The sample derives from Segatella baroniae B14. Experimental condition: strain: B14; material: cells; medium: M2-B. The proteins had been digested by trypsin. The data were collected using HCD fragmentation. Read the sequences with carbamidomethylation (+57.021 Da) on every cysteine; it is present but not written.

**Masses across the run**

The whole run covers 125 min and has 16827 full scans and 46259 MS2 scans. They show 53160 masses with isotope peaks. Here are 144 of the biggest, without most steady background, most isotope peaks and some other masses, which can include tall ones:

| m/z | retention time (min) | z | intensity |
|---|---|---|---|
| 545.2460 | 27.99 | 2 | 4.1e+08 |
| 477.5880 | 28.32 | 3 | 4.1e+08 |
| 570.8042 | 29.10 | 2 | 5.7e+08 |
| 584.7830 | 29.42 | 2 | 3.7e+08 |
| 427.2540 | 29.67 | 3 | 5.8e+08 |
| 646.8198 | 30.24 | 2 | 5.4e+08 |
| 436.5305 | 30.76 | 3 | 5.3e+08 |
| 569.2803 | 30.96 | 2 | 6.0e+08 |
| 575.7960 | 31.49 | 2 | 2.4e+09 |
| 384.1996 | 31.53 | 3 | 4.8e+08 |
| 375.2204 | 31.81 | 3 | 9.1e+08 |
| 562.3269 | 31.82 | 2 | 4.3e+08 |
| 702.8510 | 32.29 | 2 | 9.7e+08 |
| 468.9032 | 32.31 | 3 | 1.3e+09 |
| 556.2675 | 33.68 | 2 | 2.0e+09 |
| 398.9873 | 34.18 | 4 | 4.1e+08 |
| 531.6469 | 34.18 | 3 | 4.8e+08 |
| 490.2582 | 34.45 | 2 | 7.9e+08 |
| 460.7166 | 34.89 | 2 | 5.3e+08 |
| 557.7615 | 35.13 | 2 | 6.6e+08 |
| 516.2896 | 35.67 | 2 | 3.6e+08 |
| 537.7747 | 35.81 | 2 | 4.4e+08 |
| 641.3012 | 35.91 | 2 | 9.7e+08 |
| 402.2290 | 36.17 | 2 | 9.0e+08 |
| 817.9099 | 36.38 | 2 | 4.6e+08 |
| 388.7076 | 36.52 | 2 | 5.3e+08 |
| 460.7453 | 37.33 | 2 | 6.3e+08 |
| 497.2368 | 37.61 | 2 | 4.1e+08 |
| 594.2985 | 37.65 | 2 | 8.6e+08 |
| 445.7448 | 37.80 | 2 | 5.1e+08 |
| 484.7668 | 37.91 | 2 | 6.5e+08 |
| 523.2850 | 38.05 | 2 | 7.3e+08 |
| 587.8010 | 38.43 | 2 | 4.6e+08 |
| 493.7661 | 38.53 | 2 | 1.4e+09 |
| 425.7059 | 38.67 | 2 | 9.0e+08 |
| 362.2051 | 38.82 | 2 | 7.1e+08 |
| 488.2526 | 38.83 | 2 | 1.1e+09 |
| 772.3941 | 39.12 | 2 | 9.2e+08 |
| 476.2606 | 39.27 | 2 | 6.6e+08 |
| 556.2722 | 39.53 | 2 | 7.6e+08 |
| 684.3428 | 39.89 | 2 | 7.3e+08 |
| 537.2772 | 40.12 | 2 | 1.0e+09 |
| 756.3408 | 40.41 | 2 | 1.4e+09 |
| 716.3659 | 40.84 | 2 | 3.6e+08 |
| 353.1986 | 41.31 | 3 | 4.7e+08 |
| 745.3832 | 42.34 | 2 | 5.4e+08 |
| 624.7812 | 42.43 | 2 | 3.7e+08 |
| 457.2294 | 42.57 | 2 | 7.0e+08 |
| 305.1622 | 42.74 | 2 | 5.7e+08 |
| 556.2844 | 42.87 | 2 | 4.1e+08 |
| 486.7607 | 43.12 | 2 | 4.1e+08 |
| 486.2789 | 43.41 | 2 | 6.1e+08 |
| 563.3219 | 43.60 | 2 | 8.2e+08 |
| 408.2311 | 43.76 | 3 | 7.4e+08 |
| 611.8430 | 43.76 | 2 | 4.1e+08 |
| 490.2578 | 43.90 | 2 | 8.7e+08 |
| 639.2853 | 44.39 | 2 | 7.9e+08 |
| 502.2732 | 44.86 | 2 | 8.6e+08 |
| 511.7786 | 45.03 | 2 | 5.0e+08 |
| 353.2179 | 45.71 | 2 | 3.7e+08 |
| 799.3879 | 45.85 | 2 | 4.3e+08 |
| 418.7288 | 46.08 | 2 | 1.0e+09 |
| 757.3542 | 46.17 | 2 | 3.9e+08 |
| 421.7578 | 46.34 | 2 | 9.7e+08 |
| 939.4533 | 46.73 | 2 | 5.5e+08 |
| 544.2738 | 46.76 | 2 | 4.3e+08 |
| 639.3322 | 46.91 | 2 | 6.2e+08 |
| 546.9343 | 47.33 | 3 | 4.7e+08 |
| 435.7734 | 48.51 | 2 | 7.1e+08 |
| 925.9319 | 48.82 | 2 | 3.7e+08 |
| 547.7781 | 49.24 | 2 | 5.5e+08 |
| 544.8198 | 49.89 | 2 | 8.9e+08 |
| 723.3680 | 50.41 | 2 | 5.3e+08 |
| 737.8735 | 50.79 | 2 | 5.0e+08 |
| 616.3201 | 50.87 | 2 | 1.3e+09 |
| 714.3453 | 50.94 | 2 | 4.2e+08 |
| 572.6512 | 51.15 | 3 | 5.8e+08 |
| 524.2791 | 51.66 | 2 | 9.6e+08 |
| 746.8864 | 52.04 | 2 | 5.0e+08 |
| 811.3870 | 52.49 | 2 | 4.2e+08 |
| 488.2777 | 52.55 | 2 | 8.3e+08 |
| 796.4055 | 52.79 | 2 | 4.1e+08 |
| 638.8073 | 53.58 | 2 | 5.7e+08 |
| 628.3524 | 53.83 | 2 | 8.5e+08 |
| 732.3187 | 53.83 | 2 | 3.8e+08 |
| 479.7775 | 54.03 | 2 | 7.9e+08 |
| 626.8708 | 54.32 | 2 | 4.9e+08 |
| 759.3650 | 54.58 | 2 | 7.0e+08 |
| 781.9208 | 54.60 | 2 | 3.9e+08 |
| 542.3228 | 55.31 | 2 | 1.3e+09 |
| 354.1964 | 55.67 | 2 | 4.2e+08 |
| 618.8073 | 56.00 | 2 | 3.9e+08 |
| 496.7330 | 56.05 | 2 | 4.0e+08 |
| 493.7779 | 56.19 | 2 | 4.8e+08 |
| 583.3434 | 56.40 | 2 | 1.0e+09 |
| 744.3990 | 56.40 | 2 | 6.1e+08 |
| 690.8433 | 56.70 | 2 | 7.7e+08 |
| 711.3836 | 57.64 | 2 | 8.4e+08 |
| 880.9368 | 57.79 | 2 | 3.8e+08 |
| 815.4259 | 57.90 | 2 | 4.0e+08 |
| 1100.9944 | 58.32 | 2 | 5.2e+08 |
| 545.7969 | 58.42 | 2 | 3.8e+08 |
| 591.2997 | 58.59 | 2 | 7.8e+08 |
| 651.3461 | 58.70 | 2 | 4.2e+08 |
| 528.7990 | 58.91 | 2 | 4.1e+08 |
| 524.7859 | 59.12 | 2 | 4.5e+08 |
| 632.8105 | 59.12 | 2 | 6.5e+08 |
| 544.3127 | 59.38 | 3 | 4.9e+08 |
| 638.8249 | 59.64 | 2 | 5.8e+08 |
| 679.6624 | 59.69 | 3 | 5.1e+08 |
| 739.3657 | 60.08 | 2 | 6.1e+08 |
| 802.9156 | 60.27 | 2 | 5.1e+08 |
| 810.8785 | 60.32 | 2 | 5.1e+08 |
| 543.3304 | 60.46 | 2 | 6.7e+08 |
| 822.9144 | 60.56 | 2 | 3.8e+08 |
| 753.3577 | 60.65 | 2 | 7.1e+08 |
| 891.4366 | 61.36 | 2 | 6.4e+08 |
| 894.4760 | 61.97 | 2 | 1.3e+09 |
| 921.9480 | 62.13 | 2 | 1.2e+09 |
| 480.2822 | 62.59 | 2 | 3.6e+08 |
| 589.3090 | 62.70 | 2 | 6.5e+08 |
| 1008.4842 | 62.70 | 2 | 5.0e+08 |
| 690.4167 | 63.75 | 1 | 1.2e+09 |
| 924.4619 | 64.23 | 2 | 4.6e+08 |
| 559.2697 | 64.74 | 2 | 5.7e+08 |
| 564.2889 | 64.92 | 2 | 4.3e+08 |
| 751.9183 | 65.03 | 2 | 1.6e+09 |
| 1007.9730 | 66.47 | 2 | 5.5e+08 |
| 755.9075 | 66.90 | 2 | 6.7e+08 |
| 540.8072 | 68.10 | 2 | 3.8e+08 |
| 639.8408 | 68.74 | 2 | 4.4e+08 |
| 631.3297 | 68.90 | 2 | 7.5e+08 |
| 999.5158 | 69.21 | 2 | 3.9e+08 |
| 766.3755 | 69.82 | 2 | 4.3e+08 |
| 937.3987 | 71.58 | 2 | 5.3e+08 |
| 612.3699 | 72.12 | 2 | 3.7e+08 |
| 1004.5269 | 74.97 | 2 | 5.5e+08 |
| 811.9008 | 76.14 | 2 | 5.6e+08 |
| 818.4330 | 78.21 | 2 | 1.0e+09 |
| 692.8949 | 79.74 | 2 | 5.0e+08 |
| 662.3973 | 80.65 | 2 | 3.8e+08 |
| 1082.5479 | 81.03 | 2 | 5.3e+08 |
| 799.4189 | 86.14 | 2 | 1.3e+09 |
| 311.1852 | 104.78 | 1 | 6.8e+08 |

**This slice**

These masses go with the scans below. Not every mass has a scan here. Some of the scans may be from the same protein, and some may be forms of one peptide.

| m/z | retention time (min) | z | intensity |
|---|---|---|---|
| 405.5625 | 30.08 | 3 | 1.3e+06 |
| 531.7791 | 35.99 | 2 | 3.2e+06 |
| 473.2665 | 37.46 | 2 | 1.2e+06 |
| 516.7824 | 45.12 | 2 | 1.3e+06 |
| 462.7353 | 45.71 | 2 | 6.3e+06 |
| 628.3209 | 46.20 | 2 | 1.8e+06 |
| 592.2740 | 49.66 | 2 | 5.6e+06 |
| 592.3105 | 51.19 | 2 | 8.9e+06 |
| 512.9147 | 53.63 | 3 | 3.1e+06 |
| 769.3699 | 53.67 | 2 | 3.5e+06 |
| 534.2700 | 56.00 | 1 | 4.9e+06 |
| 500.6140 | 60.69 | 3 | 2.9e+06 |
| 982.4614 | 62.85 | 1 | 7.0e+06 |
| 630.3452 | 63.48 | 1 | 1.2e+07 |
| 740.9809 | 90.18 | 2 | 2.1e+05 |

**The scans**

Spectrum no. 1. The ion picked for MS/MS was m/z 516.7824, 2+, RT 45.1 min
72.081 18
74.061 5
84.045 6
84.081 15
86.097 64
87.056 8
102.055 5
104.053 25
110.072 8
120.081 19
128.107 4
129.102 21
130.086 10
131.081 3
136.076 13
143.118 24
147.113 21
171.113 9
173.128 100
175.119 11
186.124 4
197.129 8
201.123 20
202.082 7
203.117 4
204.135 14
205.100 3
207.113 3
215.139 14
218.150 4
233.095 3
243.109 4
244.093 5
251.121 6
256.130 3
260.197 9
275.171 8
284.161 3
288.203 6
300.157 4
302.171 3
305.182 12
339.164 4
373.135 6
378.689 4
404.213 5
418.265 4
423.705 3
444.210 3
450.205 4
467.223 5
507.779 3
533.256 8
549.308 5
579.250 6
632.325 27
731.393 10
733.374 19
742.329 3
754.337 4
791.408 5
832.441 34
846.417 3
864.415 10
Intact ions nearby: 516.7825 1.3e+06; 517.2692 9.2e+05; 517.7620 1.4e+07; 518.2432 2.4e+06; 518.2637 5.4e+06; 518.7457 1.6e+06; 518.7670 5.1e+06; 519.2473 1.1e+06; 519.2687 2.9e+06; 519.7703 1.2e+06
Peptide: KEEDLSAIK (0.45); else anything else (0.55)
Source protein: Putative mobilizable transposon, excision protein (PBR_1652, D8DVP4, Segatella baroniae), if the peptide is right
Peaks accounted for:
  84.045 imm. E-18
  84.081 imm. K-17
  86.097 imm. L/I
  102.055 imm. E
  129.102 y1-18
  130.086 y1-17
  147.113 y1
  201.123 y4-17^2
  260.197 y2
  418.265 y4
  507.779 precursor-18^2
Another precursor seems to contribute: GLMTVEEAGK [z=2] - b2 171.113, y2 204.135, y3 275.171, y4 404.213, y5 533.256, y6 632.325, y7 733.374, y8 864.415

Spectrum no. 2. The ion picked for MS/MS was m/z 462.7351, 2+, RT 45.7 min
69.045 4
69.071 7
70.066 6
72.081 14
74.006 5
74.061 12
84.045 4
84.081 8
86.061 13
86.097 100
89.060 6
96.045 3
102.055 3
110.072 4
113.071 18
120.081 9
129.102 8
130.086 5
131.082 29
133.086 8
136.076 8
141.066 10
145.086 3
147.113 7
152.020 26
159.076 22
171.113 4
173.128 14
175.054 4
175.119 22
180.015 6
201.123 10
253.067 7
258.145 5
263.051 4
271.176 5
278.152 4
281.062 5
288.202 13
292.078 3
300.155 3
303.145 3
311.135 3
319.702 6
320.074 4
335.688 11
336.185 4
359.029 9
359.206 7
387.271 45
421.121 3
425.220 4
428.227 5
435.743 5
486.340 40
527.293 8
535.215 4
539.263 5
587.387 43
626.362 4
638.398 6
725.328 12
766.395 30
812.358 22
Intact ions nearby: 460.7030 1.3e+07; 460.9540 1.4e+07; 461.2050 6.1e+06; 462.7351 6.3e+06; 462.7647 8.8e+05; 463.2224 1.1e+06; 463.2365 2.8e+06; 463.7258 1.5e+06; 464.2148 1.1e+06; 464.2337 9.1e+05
Peptide: unassigned
Seems to contain ions of: ISGENFMK [z=2] - y1 147.113, b2 201.123, b3 258.145, y2 278.152, y3 425.220, y4 539.263, y6 725.328, y7 812.358

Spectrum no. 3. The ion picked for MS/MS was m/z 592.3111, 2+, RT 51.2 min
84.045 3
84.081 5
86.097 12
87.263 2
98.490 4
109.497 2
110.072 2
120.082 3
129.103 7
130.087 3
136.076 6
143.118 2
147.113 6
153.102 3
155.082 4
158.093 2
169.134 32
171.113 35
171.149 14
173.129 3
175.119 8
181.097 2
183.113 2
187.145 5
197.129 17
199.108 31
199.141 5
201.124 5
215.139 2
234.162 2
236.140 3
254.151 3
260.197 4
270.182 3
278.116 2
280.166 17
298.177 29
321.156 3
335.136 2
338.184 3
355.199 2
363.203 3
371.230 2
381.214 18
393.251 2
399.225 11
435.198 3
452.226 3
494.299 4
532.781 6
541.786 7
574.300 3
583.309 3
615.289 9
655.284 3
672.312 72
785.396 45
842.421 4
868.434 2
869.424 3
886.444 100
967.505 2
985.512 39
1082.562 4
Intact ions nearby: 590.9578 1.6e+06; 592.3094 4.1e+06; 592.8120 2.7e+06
Peptide: TPVTIGYNYR (0.99)
Source protein: Aspartate carbamoyltransferase regulatory chain (pyrI, D8DWU1, Segatella baroniae)
Peaks accounted for:
  86.097 imm. L/I
  136.076 imm. Y
  158.093 y1-17
  169.134 internal-PV-28
  171.113 a2
  173.129 internal-VT-28
  175.119 y1
  181.097 b2-18
  183.113 internal-VT-18
  187.145 internal-TI-28
  197.129 internal-PV
  199.108 b2
  201.124 internal-VT
  215.139 internal-TI
  270.182 a3
  278.116 internal-YN
  280.166 b3-18
  298.177 b3
  321.156 y2-17
  335.136 internal-GYN
  338.184 y2
  371.230 a4
  381.214 b4-18
  399.225 b4
  435.198 y3-17
  452.226 y3
  494.299 b5-18
  532.781 y9-18^2
  541.786 y9^2
  583.309 precursor-18^2
  615.289 y4
  655.284 y5-17
  672.312 y5
  785.396 y6
  868.434 y7-18
  869.424 y7-17
  886.444 y7
  967.505 y8-18
  985.512 y8
  1082.562 y9

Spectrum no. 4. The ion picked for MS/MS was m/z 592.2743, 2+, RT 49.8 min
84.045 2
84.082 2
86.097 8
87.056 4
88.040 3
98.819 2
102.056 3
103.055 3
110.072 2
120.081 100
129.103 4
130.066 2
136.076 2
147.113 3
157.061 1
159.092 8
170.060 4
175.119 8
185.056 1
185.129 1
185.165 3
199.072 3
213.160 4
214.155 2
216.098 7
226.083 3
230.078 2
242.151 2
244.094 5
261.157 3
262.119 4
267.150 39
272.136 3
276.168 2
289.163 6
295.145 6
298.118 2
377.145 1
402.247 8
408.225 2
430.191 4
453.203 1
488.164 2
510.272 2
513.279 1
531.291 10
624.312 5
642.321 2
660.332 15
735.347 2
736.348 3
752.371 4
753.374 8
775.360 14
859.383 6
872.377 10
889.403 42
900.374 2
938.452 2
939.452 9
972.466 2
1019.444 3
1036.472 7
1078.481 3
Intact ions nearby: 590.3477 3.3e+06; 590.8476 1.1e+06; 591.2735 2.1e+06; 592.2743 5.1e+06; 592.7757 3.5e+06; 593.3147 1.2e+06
Peptide: FFNDEEINR (0.99)
Source protein: Aspartate carbamoyltransferase regulatory chain (pyrI, D8DWU1, Segatella baroniae)
Peaks accounted for:
  84.045 imm. E-18
  86.097 imm. L/I
  87.056 imm. N
  88.040 imm. D
  102.056 imm. E
  120.081 imm. F
  175.119 y1
  230.078 internal-ND
  262.119 internal-FN
  267.150 a2
  272.136 y2-17
  289.163 y2
  295.145 b2
  377.145 internal-FND
  402.247 y3
  488.164 internal-NDEE
  513.279 y4-18
  531.291 y4
  642.321 y5-18
  660.332 y5
  775.360 y6
  872.377 y7-17
  889.403 y7
  1019.444 y8-17
  1036.472 y8
Another precursor seems to contribute: NEWQNSFTR [z=2] - b2 244.094, y2 276.168, y4 510.272, y5 624.312, y6 752.371, y7 938.452

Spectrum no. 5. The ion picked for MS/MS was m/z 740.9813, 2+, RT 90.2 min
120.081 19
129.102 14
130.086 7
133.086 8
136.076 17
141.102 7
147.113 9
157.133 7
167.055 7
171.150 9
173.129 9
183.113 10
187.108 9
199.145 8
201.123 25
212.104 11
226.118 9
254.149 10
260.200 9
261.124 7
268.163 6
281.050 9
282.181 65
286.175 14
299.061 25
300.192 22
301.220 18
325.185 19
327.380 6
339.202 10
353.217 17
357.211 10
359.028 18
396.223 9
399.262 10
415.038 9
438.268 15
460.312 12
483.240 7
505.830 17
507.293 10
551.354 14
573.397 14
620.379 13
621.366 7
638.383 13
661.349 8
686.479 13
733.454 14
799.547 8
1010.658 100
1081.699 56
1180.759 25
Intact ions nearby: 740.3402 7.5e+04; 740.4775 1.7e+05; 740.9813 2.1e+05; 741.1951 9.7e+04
Peptide: LSVVAPNIILSIIK picked at isotope +1 (0.99)
Source protein: Aspartate carbamoyltransferase regulatory chain (pyrI, D8DWU1, Segatella baroniae)
Peaks accounted for:
  129.102 y1-18
  130.086 y1-17
  147.113 y1
  171.150 internal-VV-28
  173.129 a2
  183.113 b2-18
  187.108 internal-SV
  199.145 internal-VV
  201.123 b2
  212.104 internal-PN
  260.200 y2
  268.163 internal-VAP
  282.181 b3-18
  286.175 internal-SVV
  300.192 b3
  325.185 internal-PNI
  357.211 internal-SVVA
  396.223 internal-APNI
  399.262 b4
  438.268 internal-PNII
  460.312 y4
  505.830 y9^2
  551.354 internal-PNIIL
  573.397 y5
  638.383 internal-PNIILS
  686.479 y6
  1010.658 y9
  1081.699 y10
  1180.759 y11

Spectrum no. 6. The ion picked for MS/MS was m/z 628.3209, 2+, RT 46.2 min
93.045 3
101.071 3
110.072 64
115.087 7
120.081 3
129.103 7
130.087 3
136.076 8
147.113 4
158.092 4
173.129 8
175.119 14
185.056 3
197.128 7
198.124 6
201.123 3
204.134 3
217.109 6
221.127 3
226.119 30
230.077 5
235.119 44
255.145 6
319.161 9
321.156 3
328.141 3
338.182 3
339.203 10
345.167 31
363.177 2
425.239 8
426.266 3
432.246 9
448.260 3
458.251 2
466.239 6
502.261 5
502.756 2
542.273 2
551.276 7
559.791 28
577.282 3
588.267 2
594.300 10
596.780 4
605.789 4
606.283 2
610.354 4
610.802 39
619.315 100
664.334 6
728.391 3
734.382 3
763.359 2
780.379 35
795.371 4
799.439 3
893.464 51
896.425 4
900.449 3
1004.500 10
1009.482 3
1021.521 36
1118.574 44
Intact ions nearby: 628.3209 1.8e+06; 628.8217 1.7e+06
Peptide: HPQIWQQYR (0.99)
Source protein: Putative thiol:disulfide interchange protein (PBR_0100, D8E0Q0, Segatella baroniae)
Peaks accounted for:
  101.071 imm. Q
  110.072 imm. H
  136.076 imm. Y
  158.092 y1-17
  175.119 y1
  198.124 internal-PQ-28
  217.109 b2-18
  226.119 internal-PQ
  235.119 b2
  321.156 y2-17
  338.182 y2
  339.203 internal-PQI
  345.167 b3-18
  363.177 b3
  458.251 b4-18
  466.239 y3
  502.756 y7-17^2
  551.276 y8-17^2
  559.791 y8^2
  594.300 y4
  619.315 precursor-18^2
  763.359 y5-17
  780.379 y5
  893.464 y6
  900.449 b7-18
  1004.500 y7-17
  1021.521 y7
  1118.574 y8
Another precursor seems to contribute: DNETMSEGMIK [z=2] - y1 147.113, b2 230.077, y4 448.260, y6 664.334, y7 795.371, y8 896.425

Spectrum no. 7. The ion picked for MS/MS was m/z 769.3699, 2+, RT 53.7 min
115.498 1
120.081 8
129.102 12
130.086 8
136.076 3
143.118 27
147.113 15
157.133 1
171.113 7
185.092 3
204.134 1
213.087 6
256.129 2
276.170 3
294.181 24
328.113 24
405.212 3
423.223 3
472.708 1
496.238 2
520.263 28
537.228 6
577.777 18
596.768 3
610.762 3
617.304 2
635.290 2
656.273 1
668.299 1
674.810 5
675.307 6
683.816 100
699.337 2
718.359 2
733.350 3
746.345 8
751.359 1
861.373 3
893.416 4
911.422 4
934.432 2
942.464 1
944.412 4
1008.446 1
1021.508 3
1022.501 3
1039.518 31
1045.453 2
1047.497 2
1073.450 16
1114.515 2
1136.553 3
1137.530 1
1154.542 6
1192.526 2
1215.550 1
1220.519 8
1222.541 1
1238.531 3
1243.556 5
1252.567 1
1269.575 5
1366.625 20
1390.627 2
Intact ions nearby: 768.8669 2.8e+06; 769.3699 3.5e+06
Peptide: AVPDDPSRFEEFK picked at isotope +1 (0.99)
Source protein: Putative thiol:disulfide interchange protein (PBR_0100, D8E0Q0, Segatella baroniae)
Peaks accounted for:
  120.081 imm. F
  129.102 y1-18
  130.086 y1-17
  143.118 a2
  147.113 y1
  171.113 b2
  185.092 internal-PS
  213.087 internal-PD
  276.170 y2-18
  294.181 y2
  328.113 internal-PDD
  405.212 y3-18
  423.223 y3
  520.263 y8^2
  577.777 y9^2
  617.304 internal-PSRFE
  635.290 y10^2
  668.299 internal-PDDPSR
  674.810 y11-18^2
  675.307 y11-17^2
  683.816 y11^2
  699.337 y5
  733.350 y12^2
  746.345 internal-PSRFEE
  942.464 y7
  1021.508 y8-18
  1022.501 y8-17
  1039.518 y8
  1114.515 b10
  1154.542 y9
  1243.556 b11
  1269.575 y10
  1366.625 y11
  1390.627 b12

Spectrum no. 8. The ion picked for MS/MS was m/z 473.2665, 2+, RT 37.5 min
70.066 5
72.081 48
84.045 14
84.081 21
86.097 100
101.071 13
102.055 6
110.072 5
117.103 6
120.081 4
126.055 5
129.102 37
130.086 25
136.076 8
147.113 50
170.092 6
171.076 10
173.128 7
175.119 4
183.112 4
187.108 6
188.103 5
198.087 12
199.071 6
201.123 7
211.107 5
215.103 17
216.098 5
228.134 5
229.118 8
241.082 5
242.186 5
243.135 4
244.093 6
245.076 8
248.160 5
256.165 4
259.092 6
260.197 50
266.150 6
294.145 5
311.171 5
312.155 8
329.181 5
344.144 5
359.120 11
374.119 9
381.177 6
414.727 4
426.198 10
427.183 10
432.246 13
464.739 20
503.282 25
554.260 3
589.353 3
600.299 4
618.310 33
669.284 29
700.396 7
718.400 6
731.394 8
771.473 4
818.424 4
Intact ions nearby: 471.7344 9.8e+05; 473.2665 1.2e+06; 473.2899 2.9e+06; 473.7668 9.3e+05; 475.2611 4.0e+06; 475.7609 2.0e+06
Peptide: VQELEVTK (0.55); else anything else (0.45)
Source protein: Uncharacterized protein (PBR_0691, D8DYF1, Segatella baroniae), if the peptide is right
Peaks accounted for:
  72.081 imm. V
  84.045 imm. E-18
  84.081 imm. K-17
  86.097 imm. L/I
  101.071 imm. Q
  102.055 imm. E
  129.102 y1-18
  130.086 y1-17
  147.113 y1
  211.107 b2-17
  228.134 b2
  248.160 y2
  329.181 a3
  414.727 y7-18^2
  589.353 y5
  718.400 y6
Another precursor seems to contribute: QSLDAGDIK [z=2] - b2 216.098, y2 260.197, y4 432.246, y5 503.282, y6 618.310, y7 731.394, y8 818.424

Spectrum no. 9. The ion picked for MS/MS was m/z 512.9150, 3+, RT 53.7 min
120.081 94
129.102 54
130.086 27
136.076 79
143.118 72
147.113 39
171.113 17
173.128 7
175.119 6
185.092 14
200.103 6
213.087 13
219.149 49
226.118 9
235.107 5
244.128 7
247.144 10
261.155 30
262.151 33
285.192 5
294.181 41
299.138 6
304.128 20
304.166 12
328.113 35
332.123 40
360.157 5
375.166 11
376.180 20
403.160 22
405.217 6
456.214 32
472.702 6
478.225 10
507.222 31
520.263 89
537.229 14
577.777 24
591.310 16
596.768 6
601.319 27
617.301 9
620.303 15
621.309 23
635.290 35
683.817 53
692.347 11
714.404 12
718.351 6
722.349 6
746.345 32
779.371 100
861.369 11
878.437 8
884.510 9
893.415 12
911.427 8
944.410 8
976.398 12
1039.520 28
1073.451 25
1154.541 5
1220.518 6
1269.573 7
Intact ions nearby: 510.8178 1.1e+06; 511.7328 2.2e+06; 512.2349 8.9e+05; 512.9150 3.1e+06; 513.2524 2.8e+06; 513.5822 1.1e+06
Peptide: AVPDDPSRFEEFK (0.99)
Source protein: Putative thiol:disulfide interchange protein (PBR_0100, D8E0Q0, Segatella baroniae)
Peaks accounted for:
  120.081 imm. F
  129.102 y1-18
  130.086 y1-17
  143.118 a2
  147.113 y1
  171.113 b2
  294.181 y2
  328.113 internal-PDD
  405.217 y3-18
  456.214 y11^3
  520.263 y8^2
  577.777 y9^2
  617.301 internal-PSRFE
  635.290 y10^2
  683.817 y11^2
  746.345 internal-PSRFEE
  1039.520 y8
  1154.541 y9
  1269.573 y10
Another precursor seems to contribute: FVGMLTDSR [z=2] - y1 175.119, b2 247.144, y2 262.151, b3 304.166, y4 478.225, y5 591.310, y6 722.349, y7 779.371, y8 878.437

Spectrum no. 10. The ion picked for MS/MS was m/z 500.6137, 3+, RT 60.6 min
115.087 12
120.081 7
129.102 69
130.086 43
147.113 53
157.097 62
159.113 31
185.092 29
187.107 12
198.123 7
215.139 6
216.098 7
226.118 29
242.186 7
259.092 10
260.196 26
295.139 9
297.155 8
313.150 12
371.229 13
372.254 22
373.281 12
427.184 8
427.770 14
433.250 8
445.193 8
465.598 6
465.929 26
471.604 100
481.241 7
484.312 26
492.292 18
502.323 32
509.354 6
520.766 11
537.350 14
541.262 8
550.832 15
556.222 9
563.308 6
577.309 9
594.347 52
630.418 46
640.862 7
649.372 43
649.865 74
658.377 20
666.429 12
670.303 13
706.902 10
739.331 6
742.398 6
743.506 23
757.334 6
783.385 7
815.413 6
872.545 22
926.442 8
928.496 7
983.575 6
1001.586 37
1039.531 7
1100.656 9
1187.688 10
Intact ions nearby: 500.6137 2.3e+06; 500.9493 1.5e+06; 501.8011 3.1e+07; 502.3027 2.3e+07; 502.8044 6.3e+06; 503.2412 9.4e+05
Peptide: SPQSVEEIKEILK (0.99)
Source protein: Putative thiol:disulfide interchange protein (PBR_0100, D8E0Q0, Segatella baroniae)
Peaks accounted for:
  129.102 y1-18
  130.086 y1-17
  147.113 y1
  157.097 a2
  159.113 internal-SV-28
  185.092 b2
  187.107 internal-SV
  198.123 internal-PQ-28
  216.098 internal-QS
  226.118 internal-PQ
  242.186 y2-18
  259.092 internal-EE
  260.196 y2
  295.139 b3-18
  313.150 b3
  371.229 internal-EIK
  372.254 y6^2
  373.281 y3
  427.770 y7-18^2
  445.193 internal-SVEE
  471.604 y12^3
  481.241 b5-18
  484.312 y4-18
  492.292 y8-18^2
  502.323 y4
  541.262 internal-PQSVE
  550.832 y9^2
  594.347 y10^2
  630.418 y5
  649.372 y11-18^2
  649.865 y11-17^2
  658.377 y11^2
  670.303 internal-PQSVEE
  706.902 y12^2
  739.331 b7-18
  743.506 y6
  757.334 b7
  872.545 y7
  983.575 y8-18
  1001.586 y8
  1100.656 y9
  1187.688 y10

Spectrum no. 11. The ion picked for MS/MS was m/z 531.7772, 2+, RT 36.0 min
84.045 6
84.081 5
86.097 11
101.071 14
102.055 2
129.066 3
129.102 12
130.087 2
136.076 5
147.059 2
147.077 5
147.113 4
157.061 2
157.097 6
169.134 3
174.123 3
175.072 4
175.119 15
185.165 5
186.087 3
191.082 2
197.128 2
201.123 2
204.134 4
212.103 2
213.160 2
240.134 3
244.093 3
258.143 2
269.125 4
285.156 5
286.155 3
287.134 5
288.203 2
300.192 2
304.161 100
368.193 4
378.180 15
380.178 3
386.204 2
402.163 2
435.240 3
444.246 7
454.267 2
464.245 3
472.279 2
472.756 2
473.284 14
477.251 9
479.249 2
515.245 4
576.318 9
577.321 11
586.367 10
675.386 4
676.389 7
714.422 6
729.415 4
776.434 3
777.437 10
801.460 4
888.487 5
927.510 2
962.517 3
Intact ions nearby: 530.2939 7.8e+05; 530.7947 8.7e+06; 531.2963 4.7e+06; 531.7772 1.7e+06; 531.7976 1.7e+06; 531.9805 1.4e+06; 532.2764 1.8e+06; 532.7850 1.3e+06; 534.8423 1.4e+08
Peptide: SSSSQIGQLR (0.90)
Source protein: Uncharacterized protein (PBR_0691, D8DYF1, Segatella baroniae)
Peaks accounted for:
  84.045 imm. Q-17
  86.097 imm. L/I
  101.071 imm. Q
  147.077 a2
  157.061 b2-18
  175.072 b2
  175.119 y1
  244.093 b3-18
  288.203 y2
  473.284 y4
  586.367 y5
  714.422 y6
  801.460 y7
  888.487 y8

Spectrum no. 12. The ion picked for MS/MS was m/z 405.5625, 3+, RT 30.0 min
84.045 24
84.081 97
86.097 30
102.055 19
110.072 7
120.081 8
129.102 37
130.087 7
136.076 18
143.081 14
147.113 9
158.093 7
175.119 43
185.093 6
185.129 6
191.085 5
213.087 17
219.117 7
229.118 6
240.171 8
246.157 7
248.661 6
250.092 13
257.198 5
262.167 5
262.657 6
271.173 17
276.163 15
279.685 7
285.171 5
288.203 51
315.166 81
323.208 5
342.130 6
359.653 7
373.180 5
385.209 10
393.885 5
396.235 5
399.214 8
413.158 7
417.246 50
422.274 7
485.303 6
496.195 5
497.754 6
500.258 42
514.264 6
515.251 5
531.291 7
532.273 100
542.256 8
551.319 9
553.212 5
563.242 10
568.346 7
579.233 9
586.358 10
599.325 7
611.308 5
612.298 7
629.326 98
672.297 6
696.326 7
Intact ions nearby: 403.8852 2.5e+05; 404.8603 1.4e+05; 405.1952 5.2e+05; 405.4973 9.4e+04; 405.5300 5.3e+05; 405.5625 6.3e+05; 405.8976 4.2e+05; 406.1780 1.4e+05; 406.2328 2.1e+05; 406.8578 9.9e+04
Peptide: KKVETPDELR (0.99)
Source protein: Aspartate carbamoyltransferase regulatory chain (pyrI, D8DWU1, Segatella baroniae)
Peaks accounted for:
  84.045 imm. E-18
  84.081 imm. K-17
  86.097 imm. L/I
  102.055 imm. E
  129.102 b2^2
  158.093 y1-17
  175.119 y1
  185.093 internal-PD-28
  213.087 internal-PD
  229.118 internal-VE
  240.171 b2-17
  257.198 b2
  285.171 b5-17^2
  288.203 y2
  315.166 y5^2
  342.130 internal-PDE
  417.246 y3
  485.303 b4
  514.264 y4-18
  515.251 y4-17
  532.273 y4
  568.346 b5-18
  586.358 b5
  612.298 y5-17
  629.326 y5

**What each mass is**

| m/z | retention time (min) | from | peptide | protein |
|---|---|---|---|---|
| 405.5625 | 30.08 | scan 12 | KKVETPDELR | pyrI |
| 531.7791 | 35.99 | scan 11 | SSSSQIGQLR | Uncharacterized protein (D8DYF1) |
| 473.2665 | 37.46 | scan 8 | VQELEVTK (uncertain) | Uncharacterized protein (D8DYF1), if the peptide is right |
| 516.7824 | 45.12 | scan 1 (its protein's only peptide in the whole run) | KEEDLSAIK (only a guess) | Putative mobilizable transposon, excision protein (D8DVP4), if the peptide is right (rests on one peptide) |
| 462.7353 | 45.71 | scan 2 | unlabelled | - |
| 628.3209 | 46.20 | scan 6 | HPQIWQQYR | Putative thiol:disulfide interchange protein (D8E0Q0) |
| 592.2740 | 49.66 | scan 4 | FFNDEEINR | pyrI |
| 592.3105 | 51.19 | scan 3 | TPVTIGYNYR | pyrI |
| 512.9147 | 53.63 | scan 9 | AVPDDPSRFEEFK | Putative thiol:disulfide interchange protein (D8E0Q0) |
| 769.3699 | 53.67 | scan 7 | AVPDDPSRFEEFK picked at isotope +1 | Putative thiol:disulfide interchange protein (D8E0Q0) |
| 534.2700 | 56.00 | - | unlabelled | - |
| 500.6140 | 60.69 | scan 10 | SPQSVEEIKEILK | Putative thiol:disulfide interchange protein (D8E0Q0) |
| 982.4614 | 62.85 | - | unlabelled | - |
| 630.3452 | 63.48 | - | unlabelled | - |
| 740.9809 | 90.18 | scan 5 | LSVVAPNIILSIIK picked at isotope +1 | pyrI |

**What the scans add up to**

- Scans 3, 4, 5 and 12: 4 peptides of Aspartate carbamoyltransferase regulatory chain (pyrI, D8DWU1, Segatella baroniae). These scans cover residues 39-48, 64-86 and 94-103 of its 151 residues.
- Scans 6, 7, 9 and 10: 3 peptides of Putative thiol:disulfide interchange protein (PBR_0100, D8E0Q0, Segatella baroniae). These scans cover residues 179-191, 283-291 and 325-337 of its 340 residues.